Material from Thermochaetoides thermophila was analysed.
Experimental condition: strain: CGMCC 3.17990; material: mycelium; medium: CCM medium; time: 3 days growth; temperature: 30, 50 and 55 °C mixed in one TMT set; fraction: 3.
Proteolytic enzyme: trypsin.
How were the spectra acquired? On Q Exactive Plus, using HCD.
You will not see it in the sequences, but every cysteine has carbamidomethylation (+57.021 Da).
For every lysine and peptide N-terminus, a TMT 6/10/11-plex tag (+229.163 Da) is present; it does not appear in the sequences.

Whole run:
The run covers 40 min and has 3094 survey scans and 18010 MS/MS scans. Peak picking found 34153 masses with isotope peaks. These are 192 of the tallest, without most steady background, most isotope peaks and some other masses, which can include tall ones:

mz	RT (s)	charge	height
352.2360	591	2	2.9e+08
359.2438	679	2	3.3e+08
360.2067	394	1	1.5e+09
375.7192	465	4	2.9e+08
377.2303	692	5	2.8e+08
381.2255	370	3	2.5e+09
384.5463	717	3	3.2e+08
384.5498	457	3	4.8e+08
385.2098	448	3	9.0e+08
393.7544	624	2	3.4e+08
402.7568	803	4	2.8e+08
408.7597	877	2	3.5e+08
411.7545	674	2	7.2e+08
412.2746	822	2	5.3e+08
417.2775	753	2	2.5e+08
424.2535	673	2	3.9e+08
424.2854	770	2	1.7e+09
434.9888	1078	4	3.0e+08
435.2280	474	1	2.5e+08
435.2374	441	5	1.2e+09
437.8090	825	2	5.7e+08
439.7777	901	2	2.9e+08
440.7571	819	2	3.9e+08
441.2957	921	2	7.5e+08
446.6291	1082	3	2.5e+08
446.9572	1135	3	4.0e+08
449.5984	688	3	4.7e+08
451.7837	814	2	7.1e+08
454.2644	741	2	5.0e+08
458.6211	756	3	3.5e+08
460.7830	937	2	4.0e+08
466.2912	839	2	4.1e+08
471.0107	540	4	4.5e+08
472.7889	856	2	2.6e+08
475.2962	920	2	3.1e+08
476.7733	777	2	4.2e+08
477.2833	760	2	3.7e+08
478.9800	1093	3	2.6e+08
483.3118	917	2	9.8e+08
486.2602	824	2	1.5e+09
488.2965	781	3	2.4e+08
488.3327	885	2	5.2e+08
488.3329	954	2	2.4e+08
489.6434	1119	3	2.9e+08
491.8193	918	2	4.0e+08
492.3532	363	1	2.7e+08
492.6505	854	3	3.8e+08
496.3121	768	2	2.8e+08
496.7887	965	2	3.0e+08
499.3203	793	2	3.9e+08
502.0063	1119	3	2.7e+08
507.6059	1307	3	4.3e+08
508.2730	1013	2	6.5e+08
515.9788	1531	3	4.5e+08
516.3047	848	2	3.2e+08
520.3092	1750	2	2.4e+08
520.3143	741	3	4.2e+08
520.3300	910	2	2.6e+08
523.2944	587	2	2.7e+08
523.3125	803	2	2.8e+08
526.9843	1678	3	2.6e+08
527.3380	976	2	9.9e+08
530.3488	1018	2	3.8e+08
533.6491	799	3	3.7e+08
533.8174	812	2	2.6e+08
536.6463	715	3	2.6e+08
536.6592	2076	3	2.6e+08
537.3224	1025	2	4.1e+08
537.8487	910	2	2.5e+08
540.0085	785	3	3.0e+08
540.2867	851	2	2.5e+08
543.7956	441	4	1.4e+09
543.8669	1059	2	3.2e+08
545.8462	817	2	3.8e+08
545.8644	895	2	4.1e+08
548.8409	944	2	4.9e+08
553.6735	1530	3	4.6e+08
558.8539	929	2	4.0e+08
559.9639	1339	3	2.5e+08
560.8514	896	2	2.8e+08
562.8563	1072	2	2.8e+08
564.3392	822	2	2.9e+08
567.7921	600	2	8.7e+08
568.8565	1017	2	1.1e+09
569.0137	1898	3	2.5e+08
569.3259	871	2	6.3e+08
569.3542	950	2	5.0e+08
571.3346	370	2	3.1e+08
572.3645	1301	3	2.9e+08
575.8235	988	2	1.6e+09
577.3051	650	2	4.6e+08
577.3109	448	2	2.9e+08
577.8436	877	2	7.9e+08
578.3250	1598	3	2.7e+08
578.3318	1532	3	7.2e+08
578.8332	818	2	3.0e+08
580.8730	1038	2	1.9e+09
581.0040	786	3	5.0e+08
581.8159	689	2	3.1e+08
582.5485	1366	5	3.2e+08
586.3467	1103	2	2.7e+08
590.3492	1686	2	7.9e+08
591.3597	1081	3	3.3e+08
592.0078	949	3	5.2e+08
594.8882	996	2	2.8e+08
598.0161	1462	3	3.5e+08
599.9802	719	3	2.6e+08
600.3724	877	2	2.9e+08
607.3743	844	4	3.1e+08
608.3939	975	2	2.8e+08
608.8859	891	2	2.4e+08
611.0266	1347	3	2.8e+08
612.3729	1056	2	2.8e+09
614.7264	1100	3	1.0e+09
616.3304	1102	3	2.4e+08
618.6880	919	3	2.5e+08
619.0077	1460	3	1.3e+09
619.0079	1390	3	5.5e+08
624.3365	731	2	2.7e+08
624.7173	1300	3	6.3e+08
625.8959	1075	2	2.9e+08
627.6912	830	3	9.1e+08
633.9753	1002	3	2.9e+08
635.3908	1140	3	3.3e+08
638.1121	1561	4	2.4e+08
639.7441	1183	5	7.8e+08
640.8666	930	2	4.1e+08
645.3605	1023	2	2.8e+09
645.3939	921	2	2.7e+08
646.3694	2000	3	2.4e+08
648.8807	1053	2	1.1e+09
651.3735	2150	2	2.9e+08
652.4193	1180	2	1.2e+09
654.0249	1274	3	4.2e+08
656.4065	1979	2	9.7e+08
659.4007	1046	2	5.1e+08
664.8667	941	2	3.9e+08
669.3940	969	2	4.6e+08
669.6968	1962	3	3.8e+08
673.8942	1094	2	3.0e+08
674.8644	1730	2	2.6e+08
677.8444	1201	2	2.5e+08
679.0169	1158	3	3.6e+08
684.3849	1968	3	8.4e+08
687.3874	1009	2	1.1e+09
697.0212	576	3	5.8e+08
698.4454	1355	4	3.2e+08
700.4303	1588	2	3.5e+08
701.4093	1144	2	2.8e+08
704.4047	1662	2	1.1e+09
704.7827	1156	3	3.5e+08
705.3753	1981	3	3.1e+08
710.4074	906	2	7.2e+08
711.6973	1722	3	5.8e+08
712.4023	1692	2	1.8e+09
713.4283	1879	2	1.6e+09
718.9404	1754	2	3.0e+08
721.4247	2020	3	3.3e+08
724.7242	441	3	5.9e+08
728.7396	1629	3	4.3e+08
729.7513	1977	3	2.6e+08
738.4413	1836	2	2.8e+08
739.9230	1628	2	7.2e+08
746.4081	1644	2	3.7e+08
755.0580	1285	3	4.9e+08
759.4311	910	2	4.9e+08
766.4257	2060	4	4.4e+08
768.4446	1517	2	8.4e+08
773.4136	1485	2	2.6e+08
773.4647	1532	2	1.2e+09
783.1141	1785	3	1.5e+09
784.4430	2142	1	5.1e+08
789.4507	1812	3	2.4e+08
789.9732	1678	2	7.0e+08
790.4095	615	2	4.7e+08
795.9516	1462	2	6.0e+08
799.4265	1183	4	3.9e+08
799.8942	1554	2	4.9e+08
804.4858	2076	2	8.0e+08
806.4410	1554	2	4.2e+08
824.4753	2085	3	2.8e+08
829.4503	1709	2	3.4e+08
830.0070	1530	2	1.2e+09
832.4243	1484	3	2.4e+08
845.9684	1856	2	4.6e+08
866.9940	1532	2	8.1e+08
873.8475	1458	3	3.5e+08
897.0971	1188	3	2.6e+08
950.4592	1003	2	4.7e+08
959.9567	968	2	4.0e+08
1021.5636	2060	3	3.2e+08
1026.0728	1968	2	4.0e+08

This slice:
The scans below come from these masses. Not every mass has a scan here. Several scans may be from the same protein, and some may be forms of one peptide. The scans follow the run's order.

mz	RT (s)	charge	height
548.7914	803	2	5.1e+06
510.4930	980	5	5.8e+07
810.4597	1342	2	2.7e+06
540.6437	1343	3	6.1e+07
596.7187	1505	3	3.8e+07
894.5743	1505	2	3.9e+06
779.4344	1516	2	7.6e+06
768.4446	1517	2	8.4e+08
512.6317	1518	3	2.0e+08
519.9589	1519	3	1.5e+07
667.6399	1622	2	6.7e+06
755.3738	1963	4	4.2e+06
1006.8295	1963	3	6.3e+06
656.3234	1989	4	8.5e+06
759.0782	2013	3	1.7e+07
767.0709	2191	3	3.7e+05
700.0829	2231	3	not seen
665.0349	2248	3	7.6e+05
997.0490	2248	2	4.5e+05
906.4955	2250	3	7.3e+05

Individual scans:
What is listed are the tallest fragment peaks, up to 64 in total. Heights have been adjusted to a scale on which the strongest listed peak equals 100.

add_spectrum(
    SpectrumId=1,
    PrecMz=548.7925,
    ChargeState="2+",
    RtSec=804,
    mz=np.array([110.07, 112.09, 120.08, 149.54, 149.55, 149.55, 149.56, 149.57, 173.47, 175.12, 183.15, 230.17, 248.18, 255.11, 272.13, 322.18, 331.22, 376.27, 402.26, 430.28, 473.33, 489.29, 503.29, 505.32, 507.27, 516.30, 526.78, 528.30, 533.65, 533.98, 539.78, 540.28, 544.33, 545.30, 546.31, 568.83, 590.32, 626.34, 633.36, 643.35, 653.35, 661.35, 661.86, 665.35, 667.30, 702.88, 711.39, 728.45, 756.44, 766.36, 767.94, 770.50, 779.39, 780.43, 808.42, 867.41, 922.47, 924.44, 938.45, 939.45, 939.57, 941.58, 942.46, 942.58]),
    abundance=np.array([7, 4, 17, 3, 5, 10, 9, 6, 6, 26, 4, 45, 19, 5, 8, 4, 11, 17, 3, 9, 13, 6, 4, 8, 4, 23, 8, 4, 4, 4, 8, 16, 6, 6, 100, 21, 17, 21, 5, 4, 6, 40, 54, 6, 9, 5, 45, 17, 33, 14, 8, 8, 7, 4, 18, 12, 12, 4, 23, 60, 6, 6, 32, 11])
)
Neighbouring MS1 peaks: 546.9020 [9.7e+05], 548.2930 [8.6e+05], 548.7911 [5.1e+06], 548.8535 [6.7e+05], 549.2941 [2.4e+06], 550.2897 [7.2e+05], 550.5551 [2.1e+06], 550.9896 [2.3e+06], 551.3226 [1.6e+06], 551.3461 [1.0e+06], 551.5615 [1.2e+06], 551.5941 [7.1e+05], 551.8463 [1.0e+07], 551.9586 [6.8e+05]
Fragment assignments: immonium R-NH3 (112.09), immonium F (120.08), y1 (175.12), tag ion (230.17), y2-NH3 (272.13), b1 (331.22), b2 (430.28), y4 (507.27), precursor-H2O 2+ (539.78), precursor-NH3 2+ (540.28), b3 (590.32), a4 (633.36), b4 (661.35), y5 (667.30), y6 (766.36), a5 (780.43), b5 (808.42), b6 (922.47)
Match: TVCAFNR 99%

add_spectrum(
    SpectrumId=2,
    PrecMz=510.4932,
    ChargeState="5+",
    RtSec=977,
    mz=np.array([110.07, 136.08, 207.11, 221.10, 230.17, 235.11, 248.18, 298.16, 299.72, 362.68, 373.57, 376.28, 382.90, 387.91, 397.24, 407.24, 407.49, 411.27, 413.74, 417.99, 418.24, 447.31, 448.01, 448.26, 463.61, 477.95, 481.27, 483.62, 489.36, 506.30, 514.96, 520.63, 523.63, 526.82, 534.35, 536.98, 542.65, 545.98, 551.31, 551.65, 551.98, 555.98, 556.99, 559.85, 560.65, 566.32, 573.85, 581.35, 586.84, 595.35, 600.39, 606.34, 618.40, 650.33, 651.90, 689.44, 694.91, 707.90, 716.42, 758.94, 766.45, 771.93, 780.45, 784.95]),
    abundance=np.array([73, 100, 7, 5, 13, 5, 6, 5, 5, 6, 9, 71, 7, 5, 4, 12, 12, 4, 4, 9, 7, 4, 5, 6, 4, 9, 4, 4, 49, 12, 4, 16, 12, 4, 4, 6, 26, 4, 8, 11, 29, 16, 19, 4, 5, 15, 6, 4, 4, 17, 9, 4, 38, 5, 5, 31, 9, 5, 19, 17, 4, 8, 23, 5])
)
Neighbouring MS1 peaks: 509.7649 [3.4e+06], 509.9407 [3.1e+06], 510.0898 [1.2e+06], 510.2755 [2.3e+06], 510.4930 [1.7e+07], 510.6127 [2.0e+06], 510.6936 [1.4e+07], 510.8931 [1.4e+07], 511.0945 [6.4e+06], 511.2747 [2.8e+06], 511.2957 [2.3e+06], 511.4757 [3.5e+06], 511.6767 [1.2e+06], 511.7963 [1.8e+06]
Fragment assignments: no ion series assigned
Match: not identified

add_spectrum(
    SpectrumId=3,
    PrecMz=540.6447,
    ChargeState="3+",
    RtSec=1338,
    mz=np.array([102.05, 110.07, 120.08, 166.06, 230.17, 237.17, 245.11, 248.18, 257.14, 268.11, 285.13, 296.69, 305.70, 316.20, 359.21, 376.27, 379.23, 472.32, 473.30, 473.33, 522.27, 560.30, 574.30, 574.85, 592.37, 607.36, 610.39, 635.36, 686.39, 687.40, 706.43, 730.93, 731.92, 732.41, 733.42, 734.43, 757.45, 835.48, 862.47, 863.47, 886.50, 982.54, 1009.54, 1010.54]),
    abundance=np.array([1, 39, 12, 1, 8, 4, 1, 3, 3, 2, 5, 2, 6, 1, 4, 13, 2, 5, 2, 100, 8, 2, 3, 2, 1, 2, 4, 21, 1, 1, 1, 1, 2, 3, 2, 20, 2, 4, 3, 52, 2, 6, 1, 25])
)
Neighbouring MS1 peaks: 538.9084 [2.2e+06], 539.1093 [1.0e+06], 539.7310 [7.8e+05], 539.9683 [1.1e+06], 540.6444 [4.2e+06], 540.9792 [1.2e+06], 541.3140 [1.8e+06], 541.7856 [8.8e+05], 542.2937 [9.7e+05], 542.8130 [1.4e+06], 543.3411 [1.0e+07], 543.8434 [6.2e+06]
Fragment assignments: immonium E (102.05), immonium H (110.07), immonium F (120.08), tag ion (230.17), y2 2+ (237.17), internal-FH-CO (257.14), internal-FH (285.13), y3 2+ (305.70), b1 (359.21), y1 (376.27), y4 2+ (379.23), y2 (473.33), b2 (522.27), b7 2+ (574.30), y3-H2O (592.37), a3 (607.36), y3 (610.39), b3 (635.36), a4 (706.43), b4 (734.43), y4 (757.45), a5 (835.48), b5 (863.47), y5 (886.50), a6 (982.54), b6 (1010.54)
Match: EYLVEFHPK 99%

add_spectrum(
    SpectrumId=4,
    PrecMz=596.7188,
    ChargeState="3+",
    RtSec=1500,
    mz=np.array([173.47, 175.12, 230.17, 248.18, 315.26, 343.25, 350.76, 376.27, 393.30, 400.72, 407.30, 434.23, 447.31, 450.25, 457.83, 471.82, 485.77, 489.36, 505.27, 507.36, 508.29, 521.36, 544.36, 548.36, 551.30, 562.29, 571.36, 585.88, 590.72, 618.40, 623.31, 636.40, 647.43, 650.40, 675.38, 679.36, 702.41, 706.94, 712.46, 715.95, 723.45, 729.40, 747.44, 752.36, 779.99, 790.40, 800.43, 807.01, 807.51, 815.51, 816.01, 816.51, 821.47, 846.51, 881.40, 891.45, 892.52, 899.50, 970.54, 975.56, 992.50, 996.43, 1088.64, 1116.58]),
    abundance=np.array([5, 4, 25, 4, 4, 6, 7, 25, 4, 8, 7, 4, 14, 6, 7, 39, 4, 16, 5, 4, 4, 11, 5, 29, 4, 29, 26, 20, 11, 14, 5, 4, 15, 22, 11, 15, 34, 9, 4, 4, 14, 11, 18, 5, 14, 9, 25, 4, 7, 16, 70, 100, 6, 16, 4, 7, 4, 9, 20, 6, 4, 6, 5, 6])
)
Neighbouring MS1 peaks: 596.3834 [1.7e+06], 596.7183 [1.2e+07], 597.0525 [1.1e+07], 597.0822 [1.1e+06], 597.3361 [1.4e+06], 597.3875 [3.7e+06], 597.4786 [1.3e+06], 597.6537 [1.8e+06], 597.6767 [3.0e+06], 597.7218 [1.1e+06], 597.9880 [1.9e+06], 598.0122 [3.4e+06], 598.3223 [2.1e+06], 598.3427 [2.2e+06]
Fragment assignments: tag ion (230.17), a1 (315.26), b1 (343.25), b2 2+ (350.76), y1 (376.27), b3 2+ (407.30), b4 2+ (471.82), y2 (489.36), b5 2+ (521.36), b6 2+ (585.88), precursor-H2O 3+ (590.72), y3 (618.40), b7 2+ (650.40), b8 2+ (706.94), y8 2+ (723.45), y4 (747.44), y5 (846.51), y6 (975.56), y7 (1088.64)
Match: IKLEVEELK 99%
Apparently also in the isolation window: VLEMPTTDLGASATR [z=3] - y1 (175.12), y4 (434.23), y5 (505.27), y6 (562.29), b3 (571.36), y7 (675.38), b4 (702.41), y8 (790.40), y9 (891.45), y10 (992.50), b8 (1116.58)

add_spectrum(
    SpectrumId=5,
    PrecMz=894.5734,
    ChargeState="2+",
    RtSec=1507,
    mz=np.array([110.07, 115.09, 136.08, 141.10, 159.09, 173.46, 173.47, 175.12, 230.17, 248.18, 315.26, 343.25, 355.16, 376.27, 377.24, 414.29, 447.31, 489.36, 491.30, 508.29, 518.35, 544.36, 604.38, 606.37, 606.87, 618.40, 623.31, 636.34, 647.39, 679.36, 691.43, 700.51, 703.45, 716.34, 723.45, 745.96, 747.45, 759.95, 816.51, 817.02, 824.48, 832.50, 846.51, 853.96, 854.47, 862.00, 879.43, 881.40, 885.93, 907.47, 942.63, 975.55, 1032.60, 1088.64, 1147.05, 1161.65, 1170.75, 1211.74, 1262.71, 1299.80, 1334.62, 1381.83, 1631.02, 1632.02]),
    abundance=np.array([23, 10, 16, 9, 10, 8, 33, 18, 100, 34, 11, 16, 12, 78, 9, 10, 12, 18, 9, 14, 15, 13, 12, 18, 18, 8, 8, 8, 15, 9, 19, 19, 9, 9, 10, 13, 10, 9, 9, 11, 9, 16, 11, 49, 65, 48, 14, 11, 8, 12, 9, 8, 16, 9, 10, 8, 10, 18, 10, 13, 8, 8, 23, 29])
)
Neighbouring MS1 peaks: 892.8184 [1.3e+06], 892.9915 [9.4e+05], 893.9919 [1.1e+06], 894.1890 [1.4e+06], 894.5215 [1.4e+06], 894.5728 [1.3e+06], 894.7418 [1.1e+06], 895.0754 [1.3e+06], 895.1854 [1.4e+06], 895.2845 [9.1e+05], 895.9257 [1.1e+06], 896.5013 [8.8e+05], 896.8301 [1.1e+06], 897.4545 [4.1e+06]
Same neutral mass as scan 4, at another charge and at about the same time. Shared peaks include that scan's y1, y2, y3, y4, y5, y6, y7 and y8 2+.
Fragment assignments: tag ion (230.17), a1 (315.26), b1 (343.25), y1 (376.27), y2 (489.36), y3 (618.40), b2 (700.51), y8 2+ (723.45), y4 (747.45), y5 (846.51), b4 (942.63), y6 (975.55), y7 (1088.64), b6 (1170.75), b7 (1299.80)
Match: IKLEVEELK 99%
Apparently also in the isolation window: FSSQIDEEDSVFR [z=2] - y1 (175.12), y4 (508.29), y5 (623.31), b4 (679.36), y7 (881.40), b6 (907.47)

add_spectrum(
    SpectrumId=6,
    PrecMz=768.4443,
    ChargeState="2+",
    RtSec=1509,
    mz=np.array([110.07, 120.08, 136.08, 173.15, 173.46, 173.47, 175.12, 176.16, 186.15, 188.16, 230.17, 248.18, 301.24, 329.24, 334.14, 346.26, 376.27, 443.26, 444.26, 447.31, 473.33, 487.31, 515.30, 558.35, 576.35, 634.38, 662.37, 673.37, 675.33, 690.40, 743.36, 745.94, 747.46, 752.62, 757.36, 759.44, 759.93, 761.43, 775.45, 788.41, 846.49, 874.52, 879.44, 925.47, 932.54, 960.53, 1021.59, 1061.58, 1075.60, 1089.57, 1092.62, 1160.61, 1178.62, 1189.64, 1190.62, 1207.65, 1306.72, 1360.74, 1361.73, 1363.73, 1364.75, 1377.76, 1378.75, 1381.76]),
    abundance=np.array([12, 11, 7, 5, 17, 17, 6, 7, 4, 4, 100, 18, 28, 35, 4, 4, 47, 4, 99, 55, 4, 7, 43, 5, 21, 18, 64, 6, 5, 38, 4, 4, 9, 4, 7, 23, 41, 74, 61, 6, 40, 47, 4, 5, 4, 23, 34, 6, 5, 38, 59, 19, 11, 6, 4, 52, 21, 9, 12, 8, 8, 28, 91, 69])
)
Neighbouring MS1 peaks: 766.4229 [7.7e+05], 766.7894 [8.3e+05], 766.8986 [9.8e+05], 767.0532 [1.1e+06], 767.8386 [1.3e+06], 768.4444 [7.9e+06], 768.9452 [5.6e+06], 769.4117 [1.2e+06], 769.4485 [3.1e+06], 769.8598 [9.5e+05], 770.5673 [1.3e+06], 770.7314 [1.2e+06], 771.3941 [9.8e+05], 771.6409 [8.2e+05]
Fragment assignments: immonium F (120.08), tag ion (230.17), a1 (301.24), b1 (329.24), internal-DAF (334.14), y1 (376.27), b2 (444.26), y2 (447.31), a3 (487.31), b3 (515.30), y3-H2O (558.35), y3 (576.35), a4 (634.38), b4 (662.37), y4-NH3 (673.37), y4 (690.40), a5 (747.46), precursor-H2O 2+ (759.44), precursor-NH3 2+ (759.93), y5 (761.43), b5 (775.45), b6 (846.49), y6 (874.52), a7 (932.54), b7 (960.53), y7 (1021.59), a8 (1061.58), y8-NH3 (1075.60), b8 (1089.57), y8 (1092.62), b9 (1160.61), y9-H2O (1189.64), y9-NH3 (1190.62), y9 (1207.65)
Match: VDAFLANEAK 99%

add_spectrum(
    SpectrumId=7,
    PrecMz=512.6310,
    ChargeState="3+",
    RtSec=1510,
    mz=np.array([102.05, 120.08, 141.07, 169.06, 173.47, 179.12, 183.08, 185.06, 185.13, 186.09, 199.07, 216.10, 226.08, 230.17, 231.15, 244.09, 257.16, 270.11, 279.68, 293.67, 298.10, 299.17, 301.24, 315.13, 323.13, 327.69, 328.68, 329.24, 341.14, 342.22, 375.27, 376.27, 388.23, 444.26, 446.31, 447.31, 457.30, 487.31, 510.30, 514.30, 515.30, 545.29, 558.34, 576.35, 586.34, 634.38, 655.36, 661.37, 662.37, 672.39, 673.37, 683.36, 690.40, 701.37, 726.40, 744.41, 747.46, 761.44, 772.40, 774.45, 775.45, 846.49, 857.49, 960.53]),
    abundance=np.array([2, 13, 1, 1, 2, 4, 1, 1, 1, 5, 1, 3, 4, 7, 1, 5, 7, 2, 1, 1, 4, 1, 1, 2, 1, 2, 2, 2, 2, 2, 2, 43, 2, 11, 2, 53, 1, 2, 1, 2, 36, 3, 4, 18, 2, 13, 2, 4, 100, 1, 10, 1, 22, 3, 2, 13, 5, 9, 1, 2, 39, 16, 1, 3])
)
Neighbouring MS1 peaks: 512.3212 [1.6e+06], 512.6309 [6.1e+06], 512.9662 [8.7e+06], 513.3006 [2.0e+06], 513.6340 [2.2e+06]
The same neutral mass as scan 6, in a different charge state and at about the same time. Recurring here: that scan's b5, b6, b7, y1, y2, y3, y4 and y5.
Fragment assignments: immonium E (102.05), immonium F (120.08), internal-LA (185.13), internal-AN (186.09), internal-NE-CO (216.10), internal-NE-H2O (226.08), tag ion (230.17), internal-NE (244.09), y3-H2O 2+ (279.68), internal-LAN (299.17), a1 (301.24), internal-ANE (315.13), b1 (329.24), y1 (376.27), b2 (444.26), y2 (447.31), a3 (487.31), b3 (515.30), y3-H2O (558.34), y3 (576.35), a4 (634.38), b4 (662.37), y4-H2O (672.39), y4-NH3 (673.37), y4 (690.40), y5-NH3 (744.41), a5 (747.46), y5 (761.44), b5 (775.45), b6 (846.49), y6-NH3 (857.49), b7 (960.53)
Match: VDAFLANEAK 99%

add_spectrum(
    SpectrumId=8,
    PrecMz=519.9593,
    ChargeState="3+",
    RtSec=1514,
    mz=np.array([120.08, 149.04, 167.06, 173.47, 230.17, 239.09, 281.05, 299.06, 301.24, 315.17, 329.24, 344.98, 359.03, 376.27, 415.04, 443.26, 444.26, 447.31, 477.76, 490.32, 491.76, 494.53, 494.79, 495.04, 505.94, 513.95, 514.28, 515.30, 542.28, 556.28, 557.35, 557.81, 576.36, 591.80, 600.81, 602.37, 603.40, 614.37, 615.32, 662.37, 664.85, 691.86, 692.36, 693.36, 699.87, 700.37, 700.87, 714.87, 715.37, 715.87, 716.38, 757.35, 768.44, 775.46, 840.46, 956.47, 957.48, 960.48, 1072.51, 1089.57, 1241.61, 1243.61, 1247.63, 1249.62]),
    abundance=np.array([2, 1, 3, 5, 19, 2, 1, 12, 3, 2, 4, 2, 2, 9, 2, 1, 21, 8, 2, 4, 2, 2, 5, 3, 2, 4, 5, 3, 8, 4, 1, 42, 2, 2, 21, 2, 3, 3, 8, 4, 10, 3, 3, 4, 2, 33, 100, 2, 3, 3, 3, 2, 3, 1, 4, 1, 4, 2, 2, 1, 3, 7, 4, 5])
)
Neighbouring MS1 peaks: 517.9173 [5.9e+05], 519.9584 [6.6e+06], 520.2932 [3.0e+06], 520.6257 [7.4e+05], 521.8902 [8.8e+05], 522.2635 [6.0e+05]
Against scan 6, the neutral mass is about 21.98 Da heavier. The peaks in common include scan 6's b1, b2, b3, b4, b5, y1 and y2.
Fragment assignments: immonium F (120.08), tag ion (230.17), a1 (301.24), b1 (329.24), y1 (376.27), b2 (444.26), y2 (447.31), precursor-H2O 3+ (513.95), precursor-NH3 3+ (514.28), b3 (515.30), y8 2+ (557.81), y9 2+ (615.32), b4 (662.37), b5 (775.46)
Match: VDAFLANEAK and a sodium ion in place of a proton (+21.982 Da), position not fixed by the fragments 90%

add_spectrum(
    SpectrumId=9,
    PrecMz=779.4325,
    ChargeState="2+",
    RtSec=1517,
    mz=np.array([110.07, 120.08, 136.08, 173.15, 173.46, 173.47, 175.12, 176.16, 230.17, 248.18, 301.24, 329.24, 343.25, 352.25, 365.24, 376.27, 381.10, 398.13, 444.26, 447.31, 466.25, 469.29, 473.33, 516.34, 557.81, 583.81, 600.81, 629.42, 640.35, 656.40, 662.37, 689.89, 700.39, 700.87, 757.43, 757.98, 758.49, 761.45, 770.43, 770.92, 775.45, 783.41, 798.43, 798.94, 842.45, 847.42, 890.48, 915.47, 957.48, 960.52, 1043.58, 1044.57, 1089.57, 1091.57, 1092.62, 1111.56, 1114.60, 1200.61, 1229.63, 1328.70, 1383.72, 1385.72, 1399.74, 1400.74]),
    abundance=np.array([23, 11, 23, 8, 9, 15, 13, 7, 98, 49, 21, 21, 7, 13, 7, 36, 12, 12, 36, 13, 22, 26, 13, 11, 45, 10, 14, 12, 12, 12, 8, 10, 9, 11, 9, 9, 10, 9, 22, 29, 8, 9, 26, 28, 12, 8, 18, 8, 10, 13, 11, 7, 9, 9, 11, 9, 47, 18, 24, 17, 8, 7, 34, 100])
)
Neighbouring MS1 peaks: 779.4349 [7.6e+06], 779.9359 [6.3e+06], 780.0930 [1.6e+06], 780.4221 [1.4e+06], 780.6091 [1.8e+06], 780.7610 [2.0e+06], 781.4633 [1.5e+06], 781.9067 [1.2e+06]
Same neutral mass as scan 8, at another charge and at about the same time. Shared peaks include scan 8's b1, b2, b4, b5, y1, y2 and y8 2+.
Fragment assignments: immonium F (120.08), tag ion (230.17), a1 (301.24), b1 (329.24), y1 (376.27), b2 (444.26), y2 (447.31), y8 2+ (557.81), b4 (662.37), precursor-H2O 2+ (770.43), precursor-NH3 2+ (770.92), b5 (775.45), y5 (783.41), b8 (1111.56), y8 (1114.60), y9 (1229.63)
Match: VDAFLANEAK and a sodium ion in place of a proton (+21.982 Da), position not fixed by the fragments 90%

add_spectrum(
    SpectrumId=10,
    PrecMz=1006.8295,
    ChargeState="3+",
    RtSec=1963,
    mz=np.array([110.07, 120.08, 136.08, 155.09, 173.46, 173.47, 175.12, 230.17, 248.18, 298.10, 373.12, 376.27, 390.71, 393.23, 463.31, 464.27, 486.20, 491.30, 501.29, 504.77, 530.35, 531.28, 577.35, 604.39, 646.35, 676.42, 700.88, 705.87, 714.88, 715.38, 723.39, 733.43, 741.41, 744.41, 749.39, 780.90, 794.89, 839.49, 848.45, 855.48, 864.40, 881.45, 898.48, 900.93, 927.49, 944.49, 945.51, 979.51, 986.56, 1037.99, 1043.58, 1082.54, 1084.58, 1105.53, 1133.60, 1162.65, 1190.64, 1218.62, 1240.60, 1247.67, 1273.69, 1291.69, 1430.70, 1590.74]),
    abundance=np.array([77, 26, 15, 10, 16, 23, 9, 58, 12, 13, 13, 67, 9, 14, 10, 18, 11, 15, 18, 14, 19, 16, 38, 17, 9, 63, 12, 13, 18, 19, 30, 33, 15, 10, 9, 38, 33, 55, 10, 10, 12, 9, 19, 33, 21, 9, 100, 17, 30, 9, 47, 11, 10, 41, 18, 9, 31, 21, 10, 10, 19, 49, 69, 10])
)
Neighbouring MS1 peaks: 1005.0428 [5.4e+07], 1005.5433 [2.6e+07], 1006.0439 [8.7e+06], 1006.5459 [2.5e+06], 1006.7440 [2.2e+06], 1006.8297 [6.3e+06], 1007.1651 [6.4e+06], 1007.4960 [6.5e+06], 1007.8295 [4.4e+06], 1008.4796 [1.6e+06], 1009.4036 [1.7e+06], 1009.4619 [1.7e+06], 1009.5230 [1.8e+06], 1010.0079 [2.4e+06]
Fragment assignments: immonium H (110.07), immonium F (120.08), immonium Y (136.08), tag ion (230.17), internal-HC (298.10), internal-CPD (373.12), y1 (376.27), b1 (393.23), b2 (464.27), internal-CPDI (486.20), y2 (491.30), b3 (577.35), y3 (604.39), b4 (676.42), b10-H2O 2+ (705.87), b10 2+ (714.88), b10 2+ isotope (715.38), y4 (733.43), b11 2+ (794.89), b5 (839.49), y5 (848.45), y12 2+ (864.40), b13 2+ (900.93), y6-H2O (927.49), y6 (945.51), b6 (986.56), b7 (1043.58), y7 (1105.53), a8 (1162.65), b8 (1190.64), y8 (1218.62), b9-H2O (1273.69), b9 (1291.69), y10 (1430.70), y11 (1590.74)
Match: YALVYFGFTHCPDICPDELDK 99%

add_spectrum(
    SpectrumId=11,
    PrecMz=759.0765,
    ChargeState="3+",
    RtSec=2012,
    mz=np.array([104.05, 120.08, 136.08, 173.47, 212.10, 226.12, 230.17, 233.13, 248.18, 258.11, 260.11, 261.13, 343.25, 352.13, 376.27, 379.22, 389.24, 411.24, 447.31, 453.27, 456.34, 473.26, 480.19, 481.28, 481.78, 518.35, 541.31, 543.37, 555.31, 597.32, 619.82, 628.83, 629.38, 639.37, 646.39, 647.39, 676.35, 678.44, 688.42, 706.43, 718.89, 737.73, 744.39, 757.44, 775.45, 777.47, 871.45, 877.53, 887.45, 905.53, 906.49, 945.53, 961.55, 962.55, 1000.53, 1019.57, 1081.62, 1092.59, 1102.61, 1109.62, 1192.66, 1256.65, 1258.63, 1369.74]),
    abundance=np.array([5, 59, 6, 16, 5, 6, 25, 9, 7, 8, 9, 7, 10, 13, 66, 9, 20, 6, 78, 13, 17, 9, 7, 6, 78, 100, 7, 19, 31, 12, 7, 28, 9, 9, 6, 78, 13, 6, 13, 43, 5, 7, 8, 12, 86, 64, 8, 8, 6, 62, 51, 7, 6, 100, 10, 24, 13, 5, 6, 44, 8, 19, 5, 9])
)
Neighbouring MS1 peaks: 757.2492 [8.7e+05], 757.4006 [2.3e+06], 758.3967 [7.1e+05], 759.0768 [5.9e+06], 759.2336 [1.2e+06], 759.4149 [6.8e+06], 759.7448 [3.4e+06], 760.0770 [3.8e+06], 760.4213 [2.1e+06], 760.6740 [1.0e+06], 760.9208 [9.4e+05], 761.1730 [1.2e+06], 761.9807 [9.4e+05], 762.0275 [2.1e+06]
Fragment assignments: immonium M (104.05), immonium F (120.08), immonium Y (136.08), tag ion (230.17), internal-M(+15.99)L-CO (233.13), internal-QE (258.11), internal-MQ (260.11), internal-M(+15.99)L (261.13), b1 (343.25), internal-GFM(+15.99) (352.13), y1 (376.27), y5-H2O 2+ (379.22), y2 (447.31), b2 (456.34), internal-QGFM(+15.99) (480.19), y3 (518.35), b3 (543.37), y4-H2O (629.38), y4 (647.39), a4 (678.44), b4-H2O (688.42), b4 (706.43), y5-H2O (757.44), y5 (775.45), b5 (777.47), a6 (877.53), b6 (905.53), y6 (906.49), b7-NH3 (945.53), b7 (962.55), y7 (1019.57), a8 (1081.62), b8-NH3 (1092.59), y8-CH4SO (1102.61), b8 (1109.62), b9-CH4SO (1192.66), b9 (1256.65), b10 (1369.74)
Match: IISYAQGFM(+15.99)LMQEAAK 99%

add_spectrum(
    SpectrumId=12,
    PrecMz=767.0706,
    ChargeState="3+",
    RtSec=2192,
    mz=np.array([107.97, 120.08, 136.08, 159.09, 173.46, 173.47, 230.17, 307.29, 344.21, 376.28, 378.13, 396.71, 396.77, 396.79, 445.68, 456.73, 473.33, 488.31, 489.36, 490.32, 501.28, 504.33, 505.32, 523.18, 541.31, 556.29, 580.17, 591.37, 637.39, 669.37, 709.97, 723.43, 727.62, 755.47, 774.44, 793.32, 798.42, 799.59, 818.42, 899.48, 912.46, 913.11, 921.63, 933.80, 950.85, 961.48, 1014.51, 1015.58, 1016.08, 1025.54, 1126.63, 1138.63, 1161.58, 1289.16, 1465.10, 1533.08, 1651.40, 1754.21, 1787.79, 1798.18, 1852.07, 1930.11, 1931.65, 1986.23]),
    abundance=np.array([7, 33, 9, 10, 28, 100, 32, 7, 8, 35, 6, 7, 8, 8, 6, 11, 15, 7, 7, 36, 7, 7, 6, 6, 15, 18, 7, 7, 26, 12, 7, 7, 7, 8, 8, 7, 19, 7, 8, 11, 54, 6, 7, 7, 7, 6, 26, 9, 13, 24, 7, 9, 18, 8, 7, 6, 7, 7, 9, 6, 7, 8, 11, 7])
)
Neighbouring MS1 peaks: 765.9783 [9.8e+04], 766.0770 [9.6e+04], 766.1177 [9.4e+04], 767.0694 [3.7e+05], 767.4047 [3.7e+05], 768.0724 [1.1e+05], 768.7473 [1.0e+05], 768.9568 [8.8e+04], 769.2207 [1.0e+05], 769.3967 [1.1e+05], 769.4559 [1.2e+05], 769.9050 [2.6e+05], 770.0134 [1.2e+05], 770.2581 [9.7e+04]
Fragment assignments: immonium F (120.08), tag ion (230.17), b1 (344.21), y1 (376.28), internal-FDD (378.13), y2 (490.32), b3 (556.29), y3 (637.39), b4 (669.37), b5 (798.42), y5 (899.48), b6 (912.46), y6 (1014.51), b7 (1025.54), b8 (1138.63), y7 (1161.58)
Match: NPDLENLLFDDFFNK 99%

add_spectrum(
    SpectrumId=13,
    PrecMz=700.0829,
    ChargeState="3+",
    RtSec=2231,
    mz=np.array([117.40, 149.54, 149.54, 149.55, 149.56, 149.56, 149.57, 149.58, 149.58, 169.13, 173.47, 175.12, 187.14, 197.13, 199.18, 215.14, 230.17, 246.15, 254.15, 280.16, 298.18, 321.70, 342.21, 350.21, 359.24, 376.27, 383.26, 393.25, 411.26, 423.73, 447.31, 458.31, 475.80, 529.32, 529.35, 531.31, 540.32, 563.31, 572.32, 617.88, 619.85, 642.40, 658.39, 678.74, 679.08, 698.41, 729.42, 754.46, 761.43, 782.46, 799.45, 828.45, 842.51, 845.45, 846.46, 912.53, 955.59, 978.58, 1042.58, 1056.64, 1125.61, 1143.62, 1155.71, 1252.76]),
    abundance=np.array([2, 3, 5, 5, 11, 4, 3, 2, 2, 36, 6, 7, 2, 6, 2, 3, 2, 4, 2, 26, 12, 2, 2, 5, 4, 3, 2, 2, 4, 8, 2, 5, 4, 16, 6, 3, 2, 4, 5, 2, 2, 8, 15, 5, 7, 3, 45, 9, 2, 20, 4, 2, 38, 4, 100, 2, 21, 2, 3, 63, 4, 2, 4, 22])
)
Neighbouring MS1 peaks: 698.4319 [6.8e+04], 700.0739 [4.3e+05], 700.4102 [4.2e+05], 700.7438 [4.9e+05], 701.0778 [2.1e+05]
Fragment assignments: internal-PV-CO (169.13), y1 (175.12), internal-TL-CO (187.14), internal-PV (197.13), internal-TL (215.14), tag ion (230.17), y2 (246.15), internal-PVT-H2O (280.16), internal-PVT (298.18), y3-NH3 (342.21), y3 (359.24), internal-PVTL (411.26), y4 (458.31), b3 (529.32), y5 (529.35), y12-H2O 2+ (617.88), b4 (642.40), y6 (658.39), precursor-CH4SO 3+ (678.74), precursor-CH4SO 3+ isotope (679.08), y7 (729.42), b6-CH4SO (782.46), b6-H2O (828.45), y8 (842.51), b6 (846.46), y9 (955.59), b8-CH4SO (978.58), b8 (1042.58), y10 (1056.64), b9-H2O (1125.61), b9 (1143.62), y11 (1155.71), y12 (1252.76)
Match: ALDLGM(+15.99)PVTLIAEAVLAR 90%

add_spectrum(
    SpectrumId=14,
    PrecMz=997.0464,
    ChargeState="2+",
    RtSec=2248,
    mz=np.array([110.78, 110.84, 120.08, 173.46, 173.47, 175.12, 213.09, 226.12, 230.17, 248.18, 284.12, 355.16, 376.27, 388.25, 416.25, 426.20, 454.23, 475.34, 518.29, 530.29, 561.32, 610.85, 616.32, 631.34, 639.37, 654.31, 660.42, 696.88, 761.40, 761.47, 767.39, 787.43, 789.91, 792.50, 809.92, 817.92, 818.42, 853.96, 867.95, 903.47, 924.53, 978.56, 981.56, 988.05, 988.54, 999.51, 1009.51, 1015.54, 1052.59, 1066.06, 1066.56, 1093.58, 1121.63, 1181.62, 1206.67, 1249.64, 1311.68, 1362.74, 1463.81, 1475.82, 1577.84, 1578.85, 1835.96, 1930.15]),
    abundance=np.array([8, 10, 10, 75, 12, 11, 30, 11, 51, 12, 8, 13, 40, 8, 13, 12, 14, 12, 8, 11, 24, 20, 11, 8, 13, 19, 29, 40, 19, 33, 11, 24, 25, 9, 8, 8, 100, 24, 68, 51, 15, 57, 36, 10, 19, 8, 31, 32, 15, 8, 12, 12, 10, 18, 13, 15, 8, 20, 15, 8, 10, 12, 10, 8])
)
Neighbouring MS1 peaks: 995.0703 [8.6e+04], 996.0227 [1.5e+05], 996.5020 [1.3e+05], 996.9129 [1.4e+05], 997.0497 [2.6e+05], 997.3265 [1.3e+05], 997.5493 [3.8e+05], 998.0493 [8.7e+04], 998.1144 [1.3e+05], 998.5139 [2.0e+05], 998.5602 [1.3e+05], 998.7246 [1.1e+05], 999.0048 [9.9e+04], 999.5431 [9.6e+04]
Fragment assignments: immonium F (120.08), y1 (175.12), tag ion (230.17), a1 (388.25), b1 (416.25), y4 (518.29), b2 (530.29), b3 (631.34), b5 (787.43), y8 (978.56), precursor-H2O 2+ (988.05), precursor-NH3 2+ (988.54), b7 (1015.54), y9 (1093.58), y10 (1206.67), b9 (1249.64), y13 (1463.81), b11 (1475.82), y14 (1577.84), y14 isotope (1578.85)
Match: WNTGVLDSFLIEITR 99%

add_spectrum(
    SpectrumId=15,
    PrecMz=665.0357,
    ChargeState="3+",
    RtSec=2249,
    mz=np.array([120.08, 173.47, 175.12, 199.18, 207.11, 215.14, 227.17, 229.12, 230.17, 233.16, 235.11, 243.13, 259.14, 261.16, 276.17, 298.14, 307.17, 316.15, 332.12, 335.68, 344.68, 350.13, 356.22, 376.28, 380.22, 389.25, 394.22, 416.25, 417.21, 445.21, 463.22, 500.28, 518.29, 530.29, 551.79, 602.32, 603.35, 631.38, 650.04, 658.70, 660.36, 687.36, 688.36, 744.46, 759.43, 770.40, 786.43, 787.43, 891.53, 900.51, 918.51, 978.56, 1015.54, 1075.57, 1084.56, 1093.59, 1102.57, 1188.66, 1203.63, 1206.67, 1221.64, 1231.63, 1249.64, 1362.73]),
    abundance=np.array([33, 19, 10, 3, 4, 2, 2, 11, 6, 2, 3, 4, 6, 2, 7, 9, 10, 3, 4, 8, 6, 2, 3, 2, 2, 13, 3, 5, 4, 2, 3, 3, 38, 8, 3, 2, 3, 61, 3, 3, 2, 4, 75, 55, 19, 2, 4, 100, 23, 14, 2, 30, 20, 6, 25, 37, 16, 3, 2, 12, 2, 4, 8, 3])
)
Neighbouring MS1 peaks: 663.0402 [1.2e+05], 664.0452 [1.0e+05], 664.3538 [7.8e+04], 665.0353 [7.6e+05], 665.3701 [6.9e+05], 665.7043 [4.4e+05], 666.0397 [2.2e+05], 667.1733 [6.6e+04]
Same neutral mass as scan 14, in a different charge state and at about the same time. Recurring here: that scan's b5, b7, b9, y1, y4, y8, y9 and y10.
Fragment assignments: immonium F (120.08), y1 (175.12), internal-LI-CO (199.18), internal-SF-CO (207.11), internal-IT (215.14), internal-LI (227.17), internal-LD (229.12), tag ion (230.17), internal-FL-CO (233.16), internal-SF (235.11), internal-IE (243.13), y2-NH3 (259.14), internal-FL (261.16), y2 (276.17), internal-LDS-H2O (298.14), internal-LDS (316.15), internal-DSF-H2O (332.12), internal-DSF (350.13), internal-LIE (356.22), y3 (389.25), b1 (416.25), internal-LDSF (463.22), y4-H2O (500.28), y4 (518.29), b2 (530.29), a3 (603.35), y5 (631.38), a4 (660.36), b4 (688.36), y6 (744.46), a5 (759.43), b5-NH3 (770.40), b5 (787.43), y7 (891.53), b6 (900.51), y8 (978.56), b7 (1015.54), y9-H2O (1075.57), b8-H2O (1084.56), y9 (1093.59), b8 (1102.57), y10-H2O (1188.66), y10 (1206.67), a9 (1221.64), b9-H2O (1231.63), b9 (1249.64), b10 (1362.73)
Match: WNTGVLDSFLIEITR 99%

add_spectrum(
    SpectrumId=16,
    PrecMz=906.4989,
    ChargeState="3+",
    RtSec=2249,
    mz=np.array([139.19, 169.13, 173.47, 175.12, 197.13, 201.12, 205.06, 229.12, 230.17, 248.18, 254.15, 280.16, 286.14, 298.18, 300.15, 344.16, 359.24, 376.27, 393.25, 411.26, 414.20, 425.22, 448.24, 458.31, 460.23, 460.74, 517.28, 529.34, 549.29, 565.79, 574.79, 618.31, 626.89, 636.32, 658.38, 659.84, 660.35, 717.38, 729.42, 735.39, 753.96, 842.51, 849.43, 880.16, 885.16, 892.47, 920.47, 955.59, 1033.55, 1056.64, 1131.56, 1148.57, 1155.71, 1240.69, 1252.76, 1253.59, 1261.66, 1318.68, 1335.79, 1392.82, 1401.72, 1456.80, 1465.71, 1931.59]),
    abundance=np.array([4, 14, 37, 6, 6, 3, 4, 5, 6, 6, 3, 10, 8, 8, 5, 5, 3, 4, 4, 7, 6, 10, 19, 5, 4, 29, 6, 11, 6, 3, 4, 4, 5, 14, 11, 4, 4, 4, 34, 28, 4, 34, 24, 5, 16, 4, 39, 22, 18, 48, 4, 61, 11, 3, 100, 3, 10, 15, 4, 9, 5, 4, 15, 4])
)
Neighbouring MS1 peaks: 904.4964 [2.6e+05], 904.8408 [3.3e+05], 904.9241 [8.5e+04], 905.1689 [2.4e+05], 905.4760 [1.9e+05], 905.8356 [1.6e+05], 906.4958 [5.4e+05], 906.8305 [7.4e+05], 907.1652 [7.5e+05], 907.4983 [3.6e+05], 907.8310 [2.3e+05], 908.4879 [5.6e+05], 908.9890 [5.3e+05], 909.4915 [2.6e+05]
Compared with scan 13, the neutral mass is about 619.25 Da heavier. The peaks in common include that scan's y5, y6, y7, y8, y9, y10, y11 and y12. Moved by the same mass: that scan's b3 to 1148.57 (b8 here), b4 to 1261.66 (b9 here), b6 to 1465.71 (b11 here).
Fragment assignments: internal-PV-CO (169.13), y1 (175.12), internal-PV (197.13), internal-VT (201.12), internal-GM(+15.99) (205.06), internal-LD (229.12), tag ion (230.17), internal-PVT-H2O (280.16), internal-DLG (286.14), internal-PVT (298.18), internal-ALD (300.15), internal-M(+15.99)PV (344.16), y3 (359.24), internal-PVTL (411.26), internal-NALD (414.20), b1 (448.24), y4 (458.31), y5 (529.34), b2 (549.29), b3-H2O (618.31), y12 2+ (626.89), b3 (636.32), y6 (658.38), b4-H2O (717.38), y7 (729.42), b4 (735.39), y8 (842.51), b5 (849.43), precursor-CH4SO 3+ (885.16), a6 (892.47), b6 (920.47), y9 (955.59), b7 (1033.55), y10 (1056.64), b8 (1148.57), y11 (1155.71), y12 (1252.76), b9 (1261.66), b10 (1318.68), y13-CH4SO (1335.79), y14-CH4SO (1392.82), b11-CH4SO (1401.72), y14 (1456.80), b11 (1465.71)
Match: W(+31.99)TSVNALDLGM(+15.99)PVTLIAEAVLAR 90%

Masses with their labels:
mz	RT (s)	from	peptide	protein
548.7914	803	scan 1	TVCAFNR	6-phosphogluconate dehydrogenase, decarboxylating (G0SEZ8)
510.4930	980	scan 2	unknown	-
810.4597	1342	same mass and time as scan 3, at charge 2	EYLVEFHPK	Cytochrome c oxidase-like protein (G0S1N2)
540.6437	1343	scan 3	EYLVEFHPK	Cytochrome c oxidase-like protein (G0S1N2)
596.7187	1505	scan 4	IKLEVEELK	J domain-containing protein (G0SAU4)
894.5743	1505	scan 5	IKLEVEELK	J domain-containing protein (G0SAU4)
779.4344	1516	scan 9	VDAFLANEAK plus a sodium ion in place of a proton (+21.982 Da), site not determined	6-phosphogluconate dehydrogenase, decarboxylating (G0SEZ8)
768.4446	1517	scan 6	VDAFLANEAK	6-phosphogluconate dehydrogenase, decarboxylating (G0SEZ8)
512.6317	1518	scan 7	VDAFLANEAK	6-phosphogluconate dehydrogenase, decarboxylating (G0SEZ8)
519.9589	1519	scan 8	VDAFLANEAK and a sodium ion in place of a proton (+21.982 Da), position not fixed by the fragments	6-phosphogluconate dehydrogenase, decarboxylating (G0SEZ8)
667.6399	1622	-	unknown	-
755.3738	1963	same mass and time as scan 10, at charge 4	YALVYFGFTHCPDICPDELDK	Cytochrome c oxidase-like protein (G0S1N2)
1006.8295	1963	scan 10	YALVYFGFTHCPDICPDELDK	Cytochrome c oxidase-like protein (G0S1N2)
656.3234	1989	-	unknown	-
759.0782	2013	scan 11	IISYAQGFM(+15.99)LMQEAAK	6-phosphogluconate dehydrogenase, decarboxylating (G0SEZ8)
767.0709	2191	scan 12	NPDLENLLFDDFFNK	6-phosphogluconate dehydrogenase, decarboxylating (G0SEZ8)
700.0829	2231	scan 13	ALDLGM(+15.99)PVTLIAEAVLAR	6-phosphogluconate dehydrogenase, decarboxylating (G0SEZ8)
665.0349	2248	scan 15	WNTGVLDSFLIEITR	6-phosphogluconate dehydrogenase, decarboxylating (G0SEZ8)
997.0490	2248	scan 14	WNTGVLDSFLIEITR	6-phosphogluconate dehydrogenase, decarboxylating (G0SEZ8)
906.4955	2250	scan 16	W(+31.99)TSVNALDLGM(+15.99)PVTLIAEAVLAR	6-phosphogluconate dehydrogenase, decarboxylating (G0SEZ8)

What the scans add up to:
- Scans 1, 6, 7, 8, 9, 11, 12, 13, 14, 15 and 16: 7 peptides of 6-phosphogluconate dehydrogenase, decarboxylating (CTHT_0060270, G0SEZ8, Chaetomium thermophilum). These scans cover residues 66-72, 77-86, 260-274, 303-325, 370-385 and 421-435 of its 528 residues.
- Scans 3 and 10: 2 peptides of Cytochrome c oxidase-like protein (CTHT_0014210, G0S1N2, Chaetomium thermophilum). These scans cover residues 141-161 and 196-204 of its 286 residues.